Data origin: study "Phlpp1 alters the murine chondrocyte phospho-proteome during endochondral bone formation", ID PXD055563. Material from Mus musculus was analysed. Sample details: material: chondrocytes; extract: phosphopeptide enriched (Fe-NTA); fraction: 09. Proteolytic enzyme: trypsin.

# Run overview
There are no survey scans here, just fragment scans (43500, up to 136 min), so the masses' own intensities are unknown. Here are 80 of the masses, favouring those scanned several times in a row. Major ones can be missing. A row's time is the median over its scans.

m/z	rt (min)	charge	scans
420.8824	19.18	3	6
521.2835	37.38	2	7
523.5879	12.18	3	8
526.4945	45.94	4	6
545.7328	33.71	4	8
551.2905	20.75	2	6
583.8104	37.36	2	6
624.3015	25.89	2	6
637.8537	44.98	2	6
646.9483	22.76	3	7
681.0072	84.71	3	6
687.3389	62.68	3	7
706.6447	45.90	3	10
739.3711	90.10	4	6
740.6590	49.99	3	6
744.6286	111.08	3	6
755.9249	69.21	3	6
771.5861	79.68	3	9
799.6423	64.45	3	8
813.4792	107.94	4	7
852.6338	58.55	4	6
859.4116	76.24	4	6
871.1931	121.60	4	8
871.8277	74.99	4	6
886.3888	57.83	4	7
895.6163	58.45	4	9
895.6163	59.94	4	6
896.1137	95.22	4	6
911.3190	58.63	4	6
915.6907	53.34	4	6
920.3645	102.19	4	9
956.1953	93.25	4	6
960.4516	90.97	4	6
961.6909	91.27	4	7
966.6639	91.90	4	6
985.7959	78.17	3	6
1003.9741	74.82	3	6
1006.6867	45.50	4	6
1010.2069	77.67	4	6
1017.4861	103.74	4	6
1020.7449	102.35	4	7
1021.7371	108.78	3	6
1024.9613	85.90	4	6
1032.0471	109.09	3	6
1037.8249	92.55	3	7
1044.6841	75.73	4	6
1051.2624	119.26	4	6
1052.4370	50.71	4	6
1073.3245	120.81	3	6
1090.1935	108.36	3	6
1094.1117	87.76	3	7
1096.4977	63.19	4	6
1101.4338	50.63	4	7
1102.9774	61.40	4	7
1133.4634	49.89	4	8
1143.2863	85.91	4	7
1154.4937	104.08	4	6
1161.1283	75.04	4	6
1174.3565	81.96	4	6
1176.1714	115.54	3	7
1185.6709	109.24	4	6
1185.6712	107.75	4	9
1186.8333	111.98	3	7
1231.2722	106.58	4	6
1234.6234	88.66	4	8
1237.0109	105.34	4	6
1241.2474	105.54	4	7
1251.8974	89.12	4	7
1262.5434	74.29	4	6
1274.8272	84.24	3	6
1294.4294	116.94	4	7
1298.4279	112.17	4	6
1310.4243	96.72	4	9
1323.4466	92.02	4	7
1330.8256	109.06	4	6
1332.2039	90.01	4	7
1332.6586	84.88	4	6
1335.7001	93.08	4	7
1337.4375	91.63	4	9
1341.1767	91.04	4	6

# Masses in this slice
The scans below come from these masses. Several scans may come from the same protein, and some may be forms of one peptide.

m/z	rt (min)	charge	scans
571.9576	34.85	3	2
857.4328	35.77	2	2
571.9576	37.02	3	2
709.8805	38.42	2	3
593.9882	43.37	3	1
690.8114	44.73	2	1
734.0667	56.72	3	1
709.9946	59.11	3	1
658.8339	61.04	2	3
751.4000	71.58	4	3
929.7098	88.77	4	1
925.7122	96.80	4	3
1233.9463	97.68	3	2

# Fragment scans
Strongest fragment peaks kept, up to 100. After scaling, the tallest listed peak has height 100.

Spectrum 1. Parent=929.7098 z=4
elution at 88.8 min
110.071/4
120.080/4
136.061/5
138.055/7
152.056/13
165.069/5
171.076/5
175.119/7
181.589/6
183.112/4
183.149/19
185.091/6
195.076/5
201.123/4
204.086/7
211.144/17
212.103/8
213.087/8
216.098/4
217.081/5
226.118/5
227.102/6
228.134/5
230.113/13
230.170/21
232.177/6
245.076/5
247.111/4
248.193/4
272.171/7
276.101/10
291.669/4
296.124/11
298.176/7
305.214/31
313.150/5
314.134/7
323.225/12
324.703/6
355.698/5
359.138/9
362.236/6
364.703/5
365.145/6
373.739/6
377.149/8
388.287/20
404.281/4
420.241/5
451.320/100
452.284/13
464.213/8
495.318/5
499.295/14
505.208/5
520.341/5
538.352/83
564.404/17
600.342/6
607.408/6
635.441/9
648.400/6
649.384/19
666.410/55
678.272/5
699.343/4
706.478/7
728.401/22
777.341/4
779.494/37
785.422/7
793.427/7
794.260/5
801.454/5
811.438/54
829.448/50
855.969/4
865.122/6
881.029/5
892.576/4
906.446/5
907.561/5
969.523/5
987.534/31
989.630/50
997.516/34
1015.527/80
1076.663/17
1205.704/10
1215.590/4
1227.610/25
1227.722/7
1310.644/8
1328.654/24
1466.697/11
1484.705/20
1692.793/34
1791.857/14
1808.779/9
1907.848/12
Match: (tmtpro)-GHTQTWPDTS(ph)SPEVM(ox)QTQVESPLLQSK(tmtpro)
Confidence in the match: 0.65
Lower-ranked matches: (tmtpro)-GHTQTWPDTSS(ph)PEVM(ox)QTQVESPLLQSK(tmtpro) - 0.30
The peaks do not settle the modification site.
Protein: Serine/arginine repetitive matrix protein 2 (Srrm2, Q8BTI8)
Fragments explained for the leading candidate:
110.071: immonium H
183.149: internal PL-CO
185.091: internal SP
211.144: internal PL
212.103: internal TQ-H2O
213.087: internal PD
216.098: internal QS
217.081: internal DT
227.102: internal PE
228.134: internal QV
230.113: internal TQ
247.111: internal VM(ox)
276.101: internal M(ox)Q
291.669: b3-H2O²⁺
296.124: internal PDT-H2O
298.176: internal SPL
305.214: cleaved tag
314.134: internal PDT
324.703: y3-H2O²⁺
355.698: b4-H2O²⁺
359.138: internal M(ox)QT-H2O
362.236: b1
364.703: b4²⁺
377.149: internal M(ox)QT
451.320: y1
452.284: internal PLLQ
495.318: y6²⁺
499.295: b2
505.208: internal M(ox)QTQ
520.341: y2-H2O
538.352: y2
600.342: b3
648.400: y3-H2O
649.384: y3-NH3
666.410: y3
699.343: b10-H3PO4²⁺
728.401: b4
779.494: y4
801.454: a5
811.438: b5-H2O
829.448: b5
892.576: y5
987.534: a6
989.630: y6
997.516: b6-H2O
1015.527: b6
1076.663: y7
1205.704: y8
1227.610: b8
1310.644: b9-H2O
1328.654: b9
1484.705: b11-H3PO4
1808.779: b13
1907.848: b14

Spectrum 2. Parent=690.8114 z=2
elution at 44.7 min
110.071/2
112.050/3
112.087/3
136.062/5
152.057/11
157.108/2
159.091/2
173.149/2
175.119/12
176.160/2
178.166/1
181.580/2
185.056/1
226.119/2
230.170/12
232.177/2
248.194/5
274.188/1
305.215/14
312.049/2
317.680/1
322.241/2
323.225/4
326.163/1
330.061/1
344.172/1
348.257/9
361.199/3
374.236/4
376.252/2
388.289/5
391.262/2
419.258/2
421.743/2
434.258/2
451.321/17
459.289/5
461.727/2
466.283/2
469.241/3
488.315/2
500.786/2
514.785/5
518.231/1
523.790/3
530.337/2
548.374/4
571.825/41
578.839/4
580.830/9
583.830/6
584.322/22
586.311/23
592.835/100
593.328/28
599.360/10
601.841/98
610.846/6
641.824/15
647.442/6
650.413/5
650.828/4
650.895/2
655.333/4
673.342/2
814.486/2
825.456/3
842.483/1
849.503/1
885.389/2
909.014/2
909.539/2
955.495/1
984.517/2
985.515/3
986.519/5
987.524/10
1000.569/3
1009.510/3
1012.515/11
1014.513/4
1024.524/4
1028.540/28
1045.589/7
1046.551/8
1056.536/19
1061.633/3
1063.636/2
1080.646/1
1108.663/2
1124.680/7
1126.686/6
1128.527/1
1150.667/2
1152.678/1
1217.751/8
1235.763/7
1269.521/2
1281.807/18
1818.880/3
Match: (tmtpro)-S(ph)RS(ph)PQWR
Confidence in the match: 0.90
Lower-ranked matches: nothing close
Protein: Serine/arginine repetitive matrix protein 2 (Srrm2, Q8BTI8)
Peaks accounted for:
112.087: immonium R-NH3
157.108: y1-H2O
159.091: immonium W
175.119: y1
305.215: cleaved tag
344.172: y2-NH3
361.199: y2
461.727: b5-H3PO4²⁺
530.337: b2-H3PO4
586.311: y4
641.824: p-H3PO4²⁺
655.333: y5-H3PO4

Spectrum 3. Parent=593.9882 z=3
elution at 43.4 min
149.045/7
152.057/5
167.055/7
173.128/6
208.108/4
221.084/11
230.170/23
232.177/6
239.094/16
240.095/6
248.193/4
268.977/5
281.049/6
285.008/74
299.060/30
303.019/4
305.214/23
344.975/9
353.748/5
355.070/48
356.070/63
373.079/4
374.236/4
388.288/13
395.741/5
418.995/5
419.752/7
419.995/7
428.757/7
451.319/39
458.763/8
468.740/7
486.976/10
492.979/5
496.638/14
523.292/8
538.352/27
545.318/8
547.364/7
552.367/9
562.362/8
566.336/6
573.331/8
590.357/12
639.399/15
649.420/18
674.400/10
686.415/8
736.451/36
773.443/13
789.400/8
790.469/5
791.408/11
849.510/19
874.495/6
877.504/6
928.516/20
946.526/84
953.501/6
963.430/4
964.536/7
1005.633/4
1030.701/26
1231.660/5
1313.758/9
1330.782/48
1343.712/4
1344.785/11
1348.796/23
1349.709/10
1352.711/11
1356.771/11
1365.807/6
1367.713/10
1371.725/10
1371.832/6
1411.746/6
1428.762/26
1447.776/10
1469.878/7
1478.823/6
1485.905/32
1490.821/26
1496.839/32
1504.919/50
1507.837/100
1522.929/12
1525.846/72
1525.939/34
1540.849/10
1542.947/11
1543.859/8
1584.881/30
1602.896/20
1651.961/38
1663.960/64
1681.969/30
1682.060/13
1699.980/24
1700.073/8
Match: (tmtpro)-REISSS(ph)PTSK(tmtpro)
Confidence in the match: 0.95
Lower-ranked matches: nothing close
Protein: Serine/arginine repetitive matrix protein 2 (Srrm2, Q8BTI8)
Peaks accounted for:
305.214: cleaved tag
395.741: b4²⁺
451.319: y1
538.352: y2
562.362: a2
573.331: b2-NH3
590.357: b2
639.399: y3
686.415: b3-NH3
736.451: y4
773.443: b4-NH3
790.469: b4
849.510: a5
877.504: b5
946.526: b6-H3PO4
1231.660: b9-H3PO4

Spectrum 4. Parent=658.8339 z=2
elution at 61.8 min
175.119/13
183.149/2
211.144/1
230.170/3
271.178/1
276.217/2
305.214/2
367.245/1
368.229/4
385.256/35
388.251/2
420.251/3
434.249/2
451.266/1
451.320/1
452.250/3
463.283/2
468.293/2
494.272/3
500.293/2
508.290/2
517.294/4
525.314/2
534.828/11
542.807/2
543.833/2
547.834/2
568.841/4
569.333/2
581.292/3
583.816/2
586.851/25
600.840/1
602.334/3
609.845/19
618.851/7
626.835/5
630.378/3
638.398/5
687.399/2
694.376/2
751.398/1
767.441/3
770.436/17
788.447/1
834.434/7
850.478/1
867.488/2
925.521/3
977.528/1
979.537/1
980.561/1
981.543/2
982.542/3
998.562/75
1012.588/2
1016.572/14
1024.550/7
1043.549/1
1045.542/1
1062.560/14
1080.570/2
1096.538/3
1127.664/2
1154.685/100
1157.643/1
Match: (tmtpro)-M(ox)ELGT(ph)PLR
Confidence in the match: 0.99
Lower-ranked matches: nothing close
Protein: Serine/arginine repetitive matrix protein 2 (Srrm2, Q8BTI8)
Peaks accounted for:
175.119: y1
271.178: y2-NH3
305.214: cleaved tag
367.245: y3-H2O
368.229: y3-NH3
385.256: y3
452.250: b1
468.293: y4-H3PO4
517.294: b2-CH4SO
525.314: y5-H3PO4
581.292: b2
609.845: p-H3PO4²⁺
626.835: p-CH4SO²⁺
630.378: b3-CH4SO
638.398: y6-H3PO4
687.399: b4-CH4SO
694.376: b3
751.398: b4
767.441: y7-H3PO4
834.434: b5-H3PO4

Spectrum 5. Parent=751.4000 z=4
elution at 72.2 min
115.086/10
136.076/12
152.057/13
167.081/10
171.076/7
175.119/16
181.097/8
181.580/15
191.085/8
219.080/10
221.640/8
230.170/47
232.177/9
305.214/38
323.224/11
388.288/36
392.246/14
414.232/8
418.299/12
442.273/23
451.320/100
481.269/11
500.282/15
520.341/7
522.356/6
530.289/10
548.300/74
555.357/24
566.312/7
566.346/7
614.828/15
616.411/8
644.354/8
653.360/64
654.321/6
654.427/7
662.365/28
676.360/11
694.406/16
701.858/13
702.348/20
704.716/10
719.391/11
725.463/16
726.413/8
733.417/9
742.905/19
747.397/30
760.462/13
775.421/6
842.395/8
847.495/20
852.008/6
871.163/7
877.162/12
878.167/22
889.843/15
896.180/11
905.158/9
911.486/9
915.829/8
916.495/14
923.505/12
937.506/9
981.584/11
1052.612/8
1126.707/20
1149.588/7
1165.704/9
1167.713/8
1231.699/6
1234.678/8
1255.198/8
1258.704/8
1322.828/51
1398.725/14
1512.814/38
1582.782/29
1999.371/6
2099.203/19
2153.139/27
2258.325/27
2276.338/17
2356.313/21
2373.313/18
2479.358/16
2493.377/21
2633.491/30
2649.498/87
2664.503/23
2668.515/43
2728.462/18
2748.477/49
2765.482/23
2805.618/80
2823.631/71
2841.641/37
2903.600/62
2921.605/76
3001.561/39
Match: (tmtpro)-SSS(ph)PVTELTARS(ph)PVK(tmtpro)QDK(tmtpro)
Confidence in the match: 0.70
Lower-ranked matches: (tmtpro)-SS(ph)SPVTELTARS(ph)PVK(tmtpro)QDK(tmtpro) - 0.15; (tmtpro)-SSSPVT(ph)ELTARS(ph)PVK(tmtpro)QDK(tmtpro) - 0.10
The peaks do not settle the modification site.
Protein: Serine/arginine repetitive matrix protein 2 (Srrm2, Q8BTI8)
Fragments explained for the leading candidate:
305.214: cleaved tag
392.246: b1
451.320: y1
548.300: b3-H3PO4
566.346: y2
694.406: y3
842.395: b5
981.584: y12-H3PO4²⁺
1126.707: y4
1322.828: y6
1582.782: b12-H3PO4

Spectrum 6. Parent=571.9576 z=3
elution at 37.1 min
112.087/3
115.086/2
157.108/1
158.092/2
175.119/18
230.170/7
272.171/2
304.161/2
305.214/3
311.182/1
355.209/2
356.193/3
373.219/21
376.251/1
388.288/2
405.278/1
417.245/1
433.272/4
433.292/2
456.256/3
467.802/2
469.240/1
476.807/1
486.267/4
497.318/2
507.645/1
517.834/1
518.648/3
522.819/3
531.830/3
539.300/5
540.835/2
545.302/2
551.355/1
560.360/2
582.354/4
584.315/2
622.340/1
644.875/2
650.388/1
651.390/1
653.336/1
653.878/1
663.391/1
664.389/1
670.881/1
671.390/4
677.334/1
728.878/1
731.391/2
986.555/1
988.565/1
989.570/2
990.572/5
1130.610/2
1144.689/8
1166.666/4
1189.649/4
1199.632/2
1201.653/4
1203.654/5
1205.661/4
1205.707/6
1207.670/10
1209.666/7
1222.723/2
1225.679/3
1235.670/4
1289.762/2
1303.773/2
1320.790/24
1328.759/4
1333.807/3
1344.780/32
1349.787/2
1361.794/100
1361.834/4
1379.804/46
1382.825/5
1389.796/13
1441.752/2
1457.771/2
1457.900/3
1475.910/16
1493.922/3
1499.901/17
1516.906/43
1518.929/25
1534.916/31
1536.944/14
Match: (tmtpro)-QK(tmtpro)S(ph)QT(ph)PTR
Confidence in the match: 0.90
Lower-ranked matches: nothing close
Protein: Serine/arginine repetitive matrix protein 2 (Srrm2, Q8BTI8)
Peaks accounted for:
112.087: immonium R-NH3
157.108: y1-H2O
158.092: y1-NH3
175.119: y1
305.214: cleaved tag
355.209: y3-H2O
356.193: y3-NH3
373.219: y3
405.278: a1
433.272: b1
433.292: b2²⁺
456.256: y4-H3PO4
467.802: b3-H3PO4²⁺
531.830: b4-H3PO4²⁺
539.300: p-H3PO4³⁺
584.315: y5-H3PO4
622.340: b5-H3PO4²⁺
1441.752: b7-H3PO4

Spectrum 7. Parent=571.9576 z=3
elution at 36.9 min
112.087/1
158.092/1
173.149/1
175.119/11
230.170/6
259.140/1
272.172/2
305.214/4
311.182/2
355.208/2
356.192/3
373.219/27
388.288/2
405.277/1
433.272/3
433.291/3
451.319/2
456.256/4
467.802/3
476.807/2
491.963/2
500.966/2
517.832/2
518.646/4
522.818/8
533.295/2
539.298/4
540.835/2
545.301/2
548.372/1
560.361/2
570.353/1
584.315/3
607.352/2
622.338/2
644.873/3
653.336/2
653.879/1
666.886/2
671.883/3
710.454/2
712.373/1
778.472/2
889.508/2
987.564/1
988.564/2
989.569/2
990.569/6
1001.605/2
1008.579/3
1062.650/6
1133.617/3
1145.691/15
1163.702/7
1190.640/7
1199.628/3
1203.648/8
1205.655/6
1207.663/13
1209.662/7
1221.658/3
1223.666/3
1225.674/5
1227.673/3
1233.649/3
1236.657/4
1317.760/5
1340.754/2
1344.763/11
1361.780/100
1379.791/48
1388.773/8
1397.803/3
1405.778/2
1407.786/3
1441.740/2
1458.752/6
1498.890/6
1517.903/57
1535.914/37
Same precursor as scan 6 and at about the same time. The peaks in common include that scan's b1, b2²⁺, y1 and y3.
Match: (tmtpro)-QK(tmtpro)S(ph)QT(ph)PTR
Confidence in the match: 0.90
Lower-ranked matches: nothing close
Protein: Serine/arginine repetitive matrix protein 2 (Srrm2, Q8BTI8)
Peaks accounted for:
112.087: immonium R-NH3
158.092: y1-NH3
175.119: y1
259.140: y2-NH3
305.214: cleaved tag
355.208: y3-H2O
356.192: y3-NH3
373.219: y3
405.277: a1
433.272: b1
433.291: b2²⁺
456.256: y4-H3PO4
467.802: b3-H3PO4²⁺
539.298: p-H3PO4³⁺
584.315: y5-H3PO4
622.338: b5-H3PO4²⁺
1062.650: b4-H3PO4

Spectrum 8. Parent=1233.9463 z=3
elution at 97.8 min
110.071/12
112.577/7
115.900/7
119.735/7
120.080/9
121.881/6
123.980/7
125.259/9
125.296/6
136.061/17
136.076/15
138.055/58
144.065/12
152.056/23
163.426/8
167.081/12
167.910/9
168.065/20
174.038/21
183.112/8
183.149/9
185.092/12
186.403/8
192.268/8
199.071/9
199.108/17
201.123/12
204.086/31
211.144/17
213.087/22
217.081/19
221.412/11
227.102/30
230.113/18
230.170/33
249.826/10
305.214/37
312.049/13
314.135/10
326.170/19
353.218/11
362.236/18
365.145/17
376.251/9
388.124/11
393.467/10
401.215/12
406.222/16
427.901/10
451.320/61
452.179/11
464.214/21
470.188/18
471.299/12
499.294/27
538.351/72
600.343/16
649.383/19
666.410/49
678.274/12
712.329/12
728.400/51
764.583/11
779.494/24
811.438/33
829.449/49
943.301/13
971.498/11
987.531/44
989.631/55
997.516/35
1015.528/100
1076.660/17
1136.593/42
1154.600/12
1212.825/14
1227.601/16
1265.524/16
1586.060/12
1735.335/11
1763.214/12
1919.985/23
Match: (tmtpro)-GHTQTWPDTSS(ph)PEVMQTQVESPLLQSK(tmtpro)
Confidence in the match: 0.60
Lower-ranked matches: (tmtpro)-GHTQTWPDTS(ph)SPEVMQTQVESPLLQSK(tmtpro) - 0.15; (tmtpro)-GHTQTWPDTSSPEVMQT(ph)QVESPLLQSK(tmtpro) - 0.10; (tmtpro)-GHTQTWPDTSSPEVMQTQVES(ph)PLLQSK(tmtpro) - 0.05
The peaks do not settle the modification site.
Protein: Serine/arginine repetitive matrix protein 2 (Srrm2, Q8BTI8)
Fragments explained for the leading candidate:
110.071: immonium H
167.081: internal SP-H2O
183.149: internal PL-CO
185.092: internal SP
199.071: internal DT-H2O
199.108: internal PE-CO
211.144: internal PL
213.087: internal PD
217.081: internal DT
227.102: internal PE
230.113: internal TQ
305.214: cleaved tag
314.135: internal PDT
326.170: internal PEV
362.236: b1
406.222: b5-H2O²⁺
451.320: y1
471.299: a2
499.294: b2
538.351: y2
600.343: b3
649.383: y3-NH3
666.410: y3
728.400: b4
779.494: y4
811.438: b5-H2O
829.449: b5
987.531: a6
989.631: y6
997.516: b6-H2O
1015.528: b6
1076.660: y7
1227.601: b8

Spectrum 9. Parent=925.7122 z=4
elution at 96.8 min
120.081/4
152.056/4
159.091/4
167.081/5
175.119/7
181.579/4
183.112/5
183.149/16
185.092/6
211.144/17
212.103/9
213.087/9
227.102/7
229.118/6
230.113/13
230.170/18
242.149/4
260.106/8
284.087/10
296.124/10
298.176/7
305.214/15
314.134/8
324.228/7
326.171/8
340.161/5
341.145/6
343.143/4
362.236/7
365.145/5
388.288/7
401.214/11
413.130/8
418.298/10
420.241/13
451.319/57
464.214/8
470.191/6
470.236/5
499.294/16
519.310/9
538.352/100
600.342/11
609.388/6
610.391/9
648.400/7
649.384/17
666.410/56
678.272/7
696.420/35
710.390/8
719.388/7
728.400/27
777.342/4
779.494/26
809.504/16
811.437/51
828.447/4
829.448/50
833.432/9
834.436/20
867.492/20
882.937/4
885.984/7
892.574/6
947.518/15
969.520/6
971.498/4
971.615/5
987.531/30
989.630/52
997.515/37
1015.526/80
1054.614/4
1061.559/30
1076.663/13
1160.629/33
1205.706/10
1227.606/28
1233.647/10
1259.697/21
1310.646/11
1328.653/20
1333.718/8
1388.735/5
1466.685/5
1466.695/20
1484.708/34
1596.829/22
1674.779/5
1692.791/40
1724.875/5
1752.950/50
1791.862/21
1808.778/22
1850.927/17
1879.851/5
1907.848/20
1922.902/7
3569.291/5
Match: (tmtpro)-GHTQTWPDTSS(ph)PEVMQTQVESPLLQSK(tmtpro)
Confidence in the match: 0.75
Lower-ranked matches: (tmtpro)-GHTQTWPDTS(ph)SPEVMQTQVESPLLQSK(tmtpro) - 0.20
The peaks do not settle the modification site.
Protein: Serine/arginine repetitive matrix protein 2 (Srrm2, Q8BTI8)
Fragments explained for the leading candidate:
159.091: immonium W
167.081: internal SP-H2O
183.149: internal PL-CO
185.092: internal SP
211.144: internal PL
212.103: internal TQ-H2O
213.087: internal PD
227.102: internal PE
229.118: internal EV
230.113: internal TQ
242.149: internal LQ
260.106: internal MQ
296.124: internal PDT-H2O
298.176: internal SPL
305.214: cleaved tag
314.134: internal PDT
324.228: internal PLL
326.171: internal PEV
362.236: b1
451.319: y1
499.294: b2
538.352: y2
600.342: b3
648.400: y3-H2O
649.384: y3-NH3
666.410: y3
710.390: b4-H2O
728.400: b4
779.494: y4
811.437: b5-H2O
829.448: b5
892.574: y5
971.615: y6-H2O
987.531: a6
989.630: y6
997.515: b6-H2O
1015.526: b6
1076.663: y7
1205.706: y8
1227.606: b8
1310.646: b9-H2O
1328.653: b9
1484.708: b11-H3PO4
1808.778: b13
1879.851: a14
1907.848: b14
Probably co-isolated: (tmtpro)-LGEDNINVVEGNEQFISASK(tmtpro) (3+, m/z 924.50): y3 609.388, y4 696.420, b4 719.388, y5 809.504, b5 833.432

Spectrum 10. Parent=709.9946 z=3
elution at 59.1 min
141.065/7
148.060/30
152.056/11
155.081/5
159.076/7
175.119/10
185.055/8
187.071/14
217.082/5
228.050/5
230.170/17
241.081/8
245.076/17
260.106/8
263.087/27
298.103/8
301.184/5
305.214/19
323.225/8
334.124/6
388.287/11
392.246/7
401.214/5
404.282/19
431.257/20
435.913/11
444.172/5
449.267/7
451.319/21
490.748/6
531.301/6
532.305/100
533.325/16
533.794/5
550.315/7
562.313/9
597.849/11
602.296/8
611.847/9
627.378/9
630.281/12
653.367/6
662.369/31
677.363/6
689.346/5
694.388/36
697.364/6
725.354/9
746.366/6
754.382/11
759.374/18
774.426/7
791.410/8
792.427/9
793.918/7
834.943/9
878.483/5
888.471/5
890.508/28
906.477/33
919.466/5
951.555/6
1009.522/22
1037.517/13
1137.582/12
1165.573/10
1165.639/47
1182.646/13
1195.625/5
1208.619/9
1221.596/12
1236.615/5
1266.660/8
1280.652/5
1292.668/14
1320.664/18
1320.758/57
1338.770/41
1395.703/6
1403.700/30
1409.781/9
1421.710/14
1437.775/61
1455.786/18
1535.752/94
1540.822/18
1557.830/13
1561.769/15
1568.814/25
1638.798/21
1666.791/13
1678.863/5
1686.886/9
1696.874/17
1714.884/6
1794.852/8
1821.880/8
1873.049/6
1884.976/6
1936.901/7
Match: (tmtpro)-SGT(ph)PPRPGSVTNMQADE
Confidence in the match: 0.98
Lower-ranked matches: nothing close
Protein: Serine/arginine repetitive matrix protein 2 (Srrm2, Q8BTI8)
Peaks accounted for:
148.060: y1
155.081: internal PG
159.076: internal AD-CO
187.071: internal AD
245.076: y2-H2O
260.106: internal MQ
263.087: y2
305.214: cleaved tag
334.124: y3
392.246: b1
431.257: b2-H2O
444.172: y4-H2O
449.267: b2
490.748: b6²⁺
532.305: b3-H3PO4
562.313: b9-H3PO4²⁺
611.847: b10-H3PO4²⁺
630.281: b3
662.369: b11-H3PO4²⁺
759.374: b12-H2O²⁺
1221.596: b9
1292.668: a10
1320.664: b10
1403.700: b11-H2O
1421.710: b11
1437.775: b12-H3PO4
1535.752: b12
1568.814: b13-H3PO4
1638.798: a13
1666.791: b13
1696.874: b14-H3PO4
1794.852: b14

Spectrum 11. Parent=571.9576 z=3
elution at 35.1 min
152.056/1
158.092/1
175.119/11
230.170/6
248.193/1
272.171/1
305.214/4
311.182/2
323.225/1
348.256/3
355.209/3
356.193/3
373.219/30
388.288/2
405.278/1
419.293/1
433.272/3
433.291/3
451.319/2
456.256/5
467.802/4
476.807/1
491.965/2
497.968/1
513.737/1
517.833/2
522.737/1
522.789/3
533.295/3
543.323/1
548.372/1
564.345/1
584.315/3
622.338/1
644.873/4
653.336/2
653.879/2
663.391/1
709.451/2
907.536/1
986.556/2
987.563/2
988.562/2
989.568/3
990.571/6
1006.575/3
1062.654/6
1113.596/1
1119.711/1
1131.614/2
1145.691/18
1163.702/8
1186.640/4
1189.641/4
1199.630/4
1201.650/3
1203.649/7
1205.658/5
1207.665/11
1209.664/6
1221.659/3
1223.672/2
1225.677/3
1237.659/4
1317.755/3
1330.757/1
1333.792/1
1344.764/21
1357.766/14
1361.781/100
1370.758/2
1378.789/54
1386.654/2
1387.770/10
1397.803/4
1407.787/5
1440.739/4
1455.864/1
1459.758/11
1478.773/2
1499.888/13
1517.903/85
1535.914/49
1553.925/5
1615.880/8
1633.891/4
Same precursor as scan 6, but 2 min earlier. Recurring here: scan 6's b1, b2²⁺, y1 and y3.
Match: (tmtpro)-QK(tmtpro)S(ph)QT(ph)PTR
Confidence in the match: 0.90
Lower-ranked matches: nothing close
Protein: Serine/arginine repetitive matrix protein 2 (Srrm2, Q8BTI8)
Peaks accounted for:
158.092: y1-NH3
175.119: y1
305.214: cleaved tag
355.209: y3-H2O
356.193: y3-NH3
373.219: y3
405.278: a1
433.272: b1
433.291: b2²⁺
456.256: y4-H3PO4
467.802: b3-H3PO4²⁺
584.315: y5-H3PO4
622.338: b5-H3PO4²⁺
1062.654: b4-H3PO4

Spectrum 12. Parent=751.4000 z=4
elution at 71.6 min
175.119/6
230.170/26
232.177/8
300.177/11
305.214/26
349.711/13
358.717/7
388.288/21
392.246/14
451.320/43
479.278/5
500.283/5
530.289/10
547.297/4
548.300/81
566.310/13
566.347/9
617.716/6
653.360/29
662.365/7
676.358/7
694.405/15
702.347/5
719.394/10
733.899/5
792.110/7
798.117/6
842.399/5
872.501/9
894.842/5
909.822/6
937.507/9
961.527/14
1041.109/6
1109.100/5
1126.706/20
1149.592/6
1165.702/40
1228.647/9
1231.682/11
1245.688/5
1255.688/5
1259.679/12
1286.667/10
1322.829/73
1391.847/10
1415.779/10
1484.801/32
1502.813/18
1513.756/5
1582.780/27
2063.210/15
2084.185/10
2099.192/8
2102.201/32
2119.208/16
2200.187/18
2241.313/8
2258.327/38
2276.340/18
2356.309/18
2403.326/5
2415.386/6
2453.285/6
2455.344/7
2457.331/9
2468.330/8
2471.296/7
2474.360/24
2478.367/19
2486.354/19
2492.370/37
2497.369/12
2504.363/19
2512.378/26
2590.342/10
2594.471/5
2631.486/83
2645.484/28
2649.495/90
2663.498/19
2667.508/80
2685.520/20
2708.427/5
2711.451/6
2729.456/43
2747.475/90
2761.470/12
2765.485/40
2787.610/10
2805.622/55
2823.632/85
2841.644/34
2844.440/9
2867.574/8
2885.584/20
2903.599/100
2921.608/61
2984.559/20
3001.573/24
Match: (tmtpro)-SSS(ph)PVTELTARS(ph)PVK(tmtpro)QDK(tmtpro)
Confidence in the match: 0.85
Lower-ranked matches: (tmtpro)-SSSPVT(ph)ELTARS(ph)PVK(tmtpro)QDK(tmtpro) - 0.10
The peaks do not settle the modification site.
Protein: Serine/arginine repetitive matrix protein 2 (Srrm2, Q8BTI8)
Fragments explained for the leading candidate:
305.214: cleaved tag
392.246: b1
451.320: y1
479.278: b2
548.300: b3-H3PO4
566.347: y2
694.405: y3
842.399: b5
1126.706: y4
1259.679: b10-H3PO4
1322.829: y6
1391.847: y7-H3PO4
1415.779: b11-H3PO4
1513.756: b11
1582.780: b12-H3PO4
2063.210: y13-H3PO4

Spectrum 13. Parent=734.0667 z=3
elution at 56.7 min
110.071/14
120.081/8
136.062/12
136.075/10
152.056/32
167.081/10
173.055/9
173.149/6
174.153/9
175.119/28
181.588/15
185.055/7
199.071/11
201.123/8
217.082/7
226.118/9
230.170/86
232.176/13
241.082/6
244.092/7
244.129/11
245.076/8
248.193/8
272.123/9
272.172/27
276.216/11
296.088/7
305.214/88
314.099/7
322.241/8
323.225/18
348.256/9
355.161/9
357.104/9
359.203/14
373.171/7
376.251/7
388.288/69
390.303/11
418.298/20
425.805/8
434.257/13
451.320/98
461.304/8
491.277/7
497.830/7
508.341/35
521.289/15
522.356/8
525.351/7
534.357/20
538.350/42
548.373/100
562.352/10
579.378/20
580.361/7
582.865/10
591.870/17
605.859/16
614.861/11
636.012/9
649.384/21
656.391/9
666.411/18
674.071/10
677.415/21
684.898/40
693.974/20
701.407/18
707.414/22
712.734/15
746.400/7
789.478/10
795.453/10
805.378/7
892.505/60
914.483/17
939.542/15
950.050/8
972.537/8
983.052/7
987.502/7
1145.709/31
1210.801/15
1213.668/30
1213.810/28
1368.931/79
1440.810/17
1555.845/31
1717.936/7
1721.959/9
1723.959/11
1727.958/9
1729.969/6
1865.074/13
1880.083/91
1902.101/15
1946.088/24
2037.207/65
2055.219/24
Match: (tmtpro)-LK(tmtpro)SGM(ox)S(ph)PEQSK(tmtpro)
Confidence in the match: 0.95
Lower-ranked matches: nothing close
Protein: Serine/arginine repetitive matrix protein 2 (Srrm2, Q8BTI8)
Peaks accounted for:
305.214: cleaved tag
390.303: a1
418.298: b1
425.805: b2²⁺
451.320: y1
497.830: b4²⁺
538.350: y2
605.859: b6-H3PO4²⁺
649.384: y3-NH3
666.411: y3
701.407: p-H3PO4³⁺
712.734: p-CH4SO³⁺
795.453: y4
892.505: y5

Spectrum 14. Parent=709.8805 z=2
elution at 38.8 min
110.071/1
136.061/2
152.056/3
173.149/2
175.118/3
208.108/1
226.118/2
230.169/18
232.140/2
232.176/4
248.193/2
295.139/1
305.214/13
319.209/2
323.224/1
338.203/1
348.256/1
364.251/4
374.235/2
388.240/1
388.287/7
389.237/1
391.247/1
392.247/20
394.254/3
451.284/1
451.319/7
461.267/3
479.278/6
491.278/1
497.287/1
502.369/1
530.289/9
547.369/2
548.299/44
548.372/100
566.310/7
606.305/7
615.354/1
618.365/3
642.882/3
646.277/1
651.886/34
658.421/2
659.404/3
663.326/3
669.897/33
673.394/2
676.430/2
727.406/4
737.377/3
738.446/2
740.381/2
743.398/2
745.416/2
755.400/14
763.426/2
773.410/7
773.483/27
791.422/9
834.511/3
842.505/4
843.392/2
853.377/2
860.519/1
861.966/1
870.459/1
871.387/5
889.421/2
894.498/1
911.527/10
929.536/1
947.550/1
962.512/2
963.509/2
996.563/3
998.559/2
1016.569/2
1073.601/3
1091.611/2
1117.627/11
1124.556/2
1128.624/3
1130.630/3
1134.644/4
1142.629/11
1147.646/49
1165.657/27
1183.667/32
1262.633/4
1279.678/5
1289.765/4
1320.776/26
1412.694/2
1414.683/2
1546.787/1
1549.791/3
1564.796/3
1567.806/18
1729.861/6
Match: (tmtpro)-SSS(ph)PQPK(tmtpro)
Confidence in the match: 0.95
Lower-ranked matches: nothing close
Protein: Serine/arginine repetitive matrix protein 2 (Srrm2, Q8BTI8) (or a close relative)
Peaks accounted for:
305.214: cleaved tag
364.251: a1
392.247: b1
451.284: a2
451.319: y1
461.267: b2-H2O
479.278: b2
548.299: b3-H3PO4
548.372: y2
646.277: b3
658.421: y3-H2O
659.404: y3-NH3
676.430: y3
773.410: b5-H3PO4
773.483: y4
842.505: y5-H3PO4
843.392: a5
853.377: b5-H2O
870.459: b6-H3PO4
871.387: b5
929.536: y6-H3PO4

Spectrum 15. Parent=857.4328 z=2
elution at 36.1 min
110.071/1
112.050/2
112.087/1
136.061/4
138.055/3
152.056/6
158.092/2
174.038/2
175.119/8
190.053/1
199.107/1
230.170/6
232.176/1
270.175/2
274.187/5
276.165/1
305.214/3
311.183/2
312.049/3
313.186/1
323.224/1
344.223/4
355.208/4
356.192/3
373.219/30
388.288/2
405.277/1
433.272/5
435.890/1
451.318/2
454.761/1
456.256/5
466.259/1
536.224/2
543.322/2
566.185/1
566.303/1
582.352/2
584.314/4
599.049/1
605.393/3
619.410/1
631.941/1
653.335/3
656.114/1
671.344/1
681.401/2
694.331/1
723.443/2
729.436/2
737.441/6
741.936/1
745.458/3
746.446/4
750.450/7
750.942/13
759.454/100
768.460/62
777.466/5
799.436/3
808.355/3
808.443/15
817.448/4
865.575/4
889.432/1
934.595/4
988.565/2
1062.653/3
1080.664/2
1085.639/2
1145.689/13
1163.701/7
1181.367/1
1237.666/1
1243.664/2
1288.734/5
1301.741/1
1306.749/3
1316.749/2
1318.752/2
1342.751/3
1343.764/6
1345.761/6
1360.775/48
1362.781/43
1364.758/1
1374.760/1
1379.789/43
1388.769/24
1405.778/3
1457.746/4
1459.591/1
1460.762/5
Same neutral mass as scan 6, at another charge. Recurring here: that scan's b1, y1 and y3.
Match: (tmtpro)-QK(tmtpro)S(ph)QT(ph)PTR
Confidence in the match: 0.99
Lower-ranked matches: nothing close
Protein: Serine/arginine repetitive matrix protein 2 (Srrm2, Q8BTI8)
Peaks accounted for:
112.087: immonium R-NH3
158.092: y1-NH3
175.119: y1
276.165: y2
305.214: cleaved tag
355.208: y3-H2O
356.192: y3-NH3
373.219: y3
405.277: a1
433.272: b1
456.256: y4-H3PO4
536.224: y4-H2O
584.314: y5-H3PO4
808.443: p-H3PO4²⁺
865.575: b2
934.595: b3-H3PO4
1062.653: b4-H3PO4
1243.664: b5-H3PO4

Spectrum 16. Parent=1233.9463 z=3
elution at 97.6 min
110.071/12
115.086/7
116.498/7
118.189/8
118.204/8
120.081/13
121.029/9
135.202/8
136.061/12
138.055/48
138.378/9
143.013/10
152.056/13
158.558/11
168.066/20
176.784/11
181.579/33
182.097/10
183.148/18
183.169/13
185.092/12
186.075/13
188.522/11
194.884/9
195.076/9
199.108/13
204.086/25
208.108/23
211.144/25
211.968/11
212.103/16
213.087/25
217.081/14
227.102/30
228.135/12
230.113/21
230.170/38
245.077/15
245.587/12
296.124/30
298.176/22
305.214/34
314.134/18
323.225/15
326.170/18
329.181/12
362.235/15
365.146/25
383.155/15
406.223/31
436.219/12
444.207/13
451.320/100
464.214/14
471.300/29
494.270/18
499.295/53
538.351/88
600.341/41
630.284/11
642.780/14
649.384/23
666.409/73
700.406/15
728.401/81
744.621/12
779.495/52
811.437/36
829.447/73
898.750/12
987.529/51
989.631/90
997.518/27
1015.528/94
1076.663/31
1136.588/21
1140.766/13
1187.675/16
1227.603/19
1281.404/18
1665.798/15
Match: (tmtpro)-GHTQTWPDTSS(ph)PEVMQTQVESPLLQSK(tmtpro)
Confidence in the match: 0.60
Lower-ranked matches: (tmtpro)-GHTQTWPDTS(ph)SPEVMQTQVESPLLQSK(tmtpro) - 0.15; (tmtpro)-GHTQTWPDTSSPEVMQT(ph)QVESPLLQSK(tmtpro) - 0.05; (tmtpro)-GHTQTWPDTSSPEVMQTQVES(ph)PLLQSK(tmtpro) - 0.05
The peaks do not settle the modification site.
Protein: Serine/arginine repetitive matrix protein 2 (Srrm2, Q8BTI8)
Fragments explained for the leading candidate:
110.071: immonium H
183.148: internal PL-CO
185.092: internal SP
199.108: internal PE-CO
211.144: internal PL
212.103: internal TQ-H2O
213.087: internal PD
217.081: internal DT
227.102: internal PE
228.135: internal QV
230.113: internal TQ
296.124: internal PDT-H2O
298.176: internal SPL
305.214: cleaved tag
314.134: internal PDT
326.170: internal PEV
329.181: internal TQV
362.235: b1
406.223: b5-H2O²⁺
444.207: internal QVES
451.320: y1
471.300: a2
499.295: b2
538.351: y2
600.341: b3
649.384: y3-NH3
666.409: y3
700.406: a4
728.401: b4
779.495: y4
811.437: b5-H2O
829.447: b5
987.529: a6
989.631: y6
997.518: b6-H2O
1015.528: b6
1076.663: y7
1227.603: b8

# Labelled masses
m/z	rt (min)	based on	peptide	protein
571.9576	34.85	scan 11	(tmtpro)-QK(tmtpro)S(ph)QT(ph)PTR	Srrm2
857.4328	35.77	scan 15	(tmtpro)-QK(tmtpro)S(ph)QT(ph)PTR	Srrm2
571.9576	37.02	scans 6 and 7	(tmtpro)-QK(tmtpro)S(ph)QT(ph)PTR	Srrm2
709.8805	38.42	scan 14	(tmtpro)-SSS(ph)PQPK(tmtpro)	Srrm2 (or a close relative)
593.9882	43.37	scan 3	(tmtpro)-REISSS(ph)PTSK(tmtpro)	Srrm2
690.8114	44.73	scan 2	(tmtpro)-S(ph)RS(ph)PQWR	Srrm2
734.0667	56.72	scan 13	(tmtpro)-LK(tmtpro)SGM(ox)S(ph)PEQSK(tmtpro)	Srrm2
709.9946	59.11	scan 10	(tmtpro)-SGT(ph)PPRPGSVTNMQADE	Srrm2
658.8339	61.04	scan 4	(tmtpro)-M(ox)ELGT(ph)PLR	Srrm2
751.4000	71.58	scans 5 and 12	(tmtpro)-SSS(ph)PVTELTARS(ph)PVK(tmtpro)QDK(tmtpro) (site uncertain)	Srrm2
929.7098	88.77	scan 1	(tmtpro)-GHTQTWPDTS(ph)SPEVM(ox)QTQVESPLLQSK(tmtpro) (site uncertain)	Srrm2
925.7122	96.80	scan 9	(tmtpro)-GHTQTWPDTSS(ph)PEVMQTQVESPLLQSK(tmtpro) (site uncertain)	Srrm2
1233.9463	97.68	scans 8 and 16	(tmtpro)-GHTQTWPDTSS(ph)PEVMQTQVESPLLQSK(tmtpro) (site uncertain)	Srrm2

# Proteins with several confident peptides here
- Scans 1, 2, 3, 4, 5, 6, 7, 8, 9, 10, 11, 12, 13, 14, 15 and 16: 9 peptides of Serine/arginine repetitive matrix protein 2 (Srrm2, Q8BTI8). These scans cover residues 449-458, 505-511, 783-790, 821-837, 886-892, 951-958, 1028-1054, 1066-1083 and 1092-1102 of its 2703 residues. 1 of the peptides could also come from a close relative.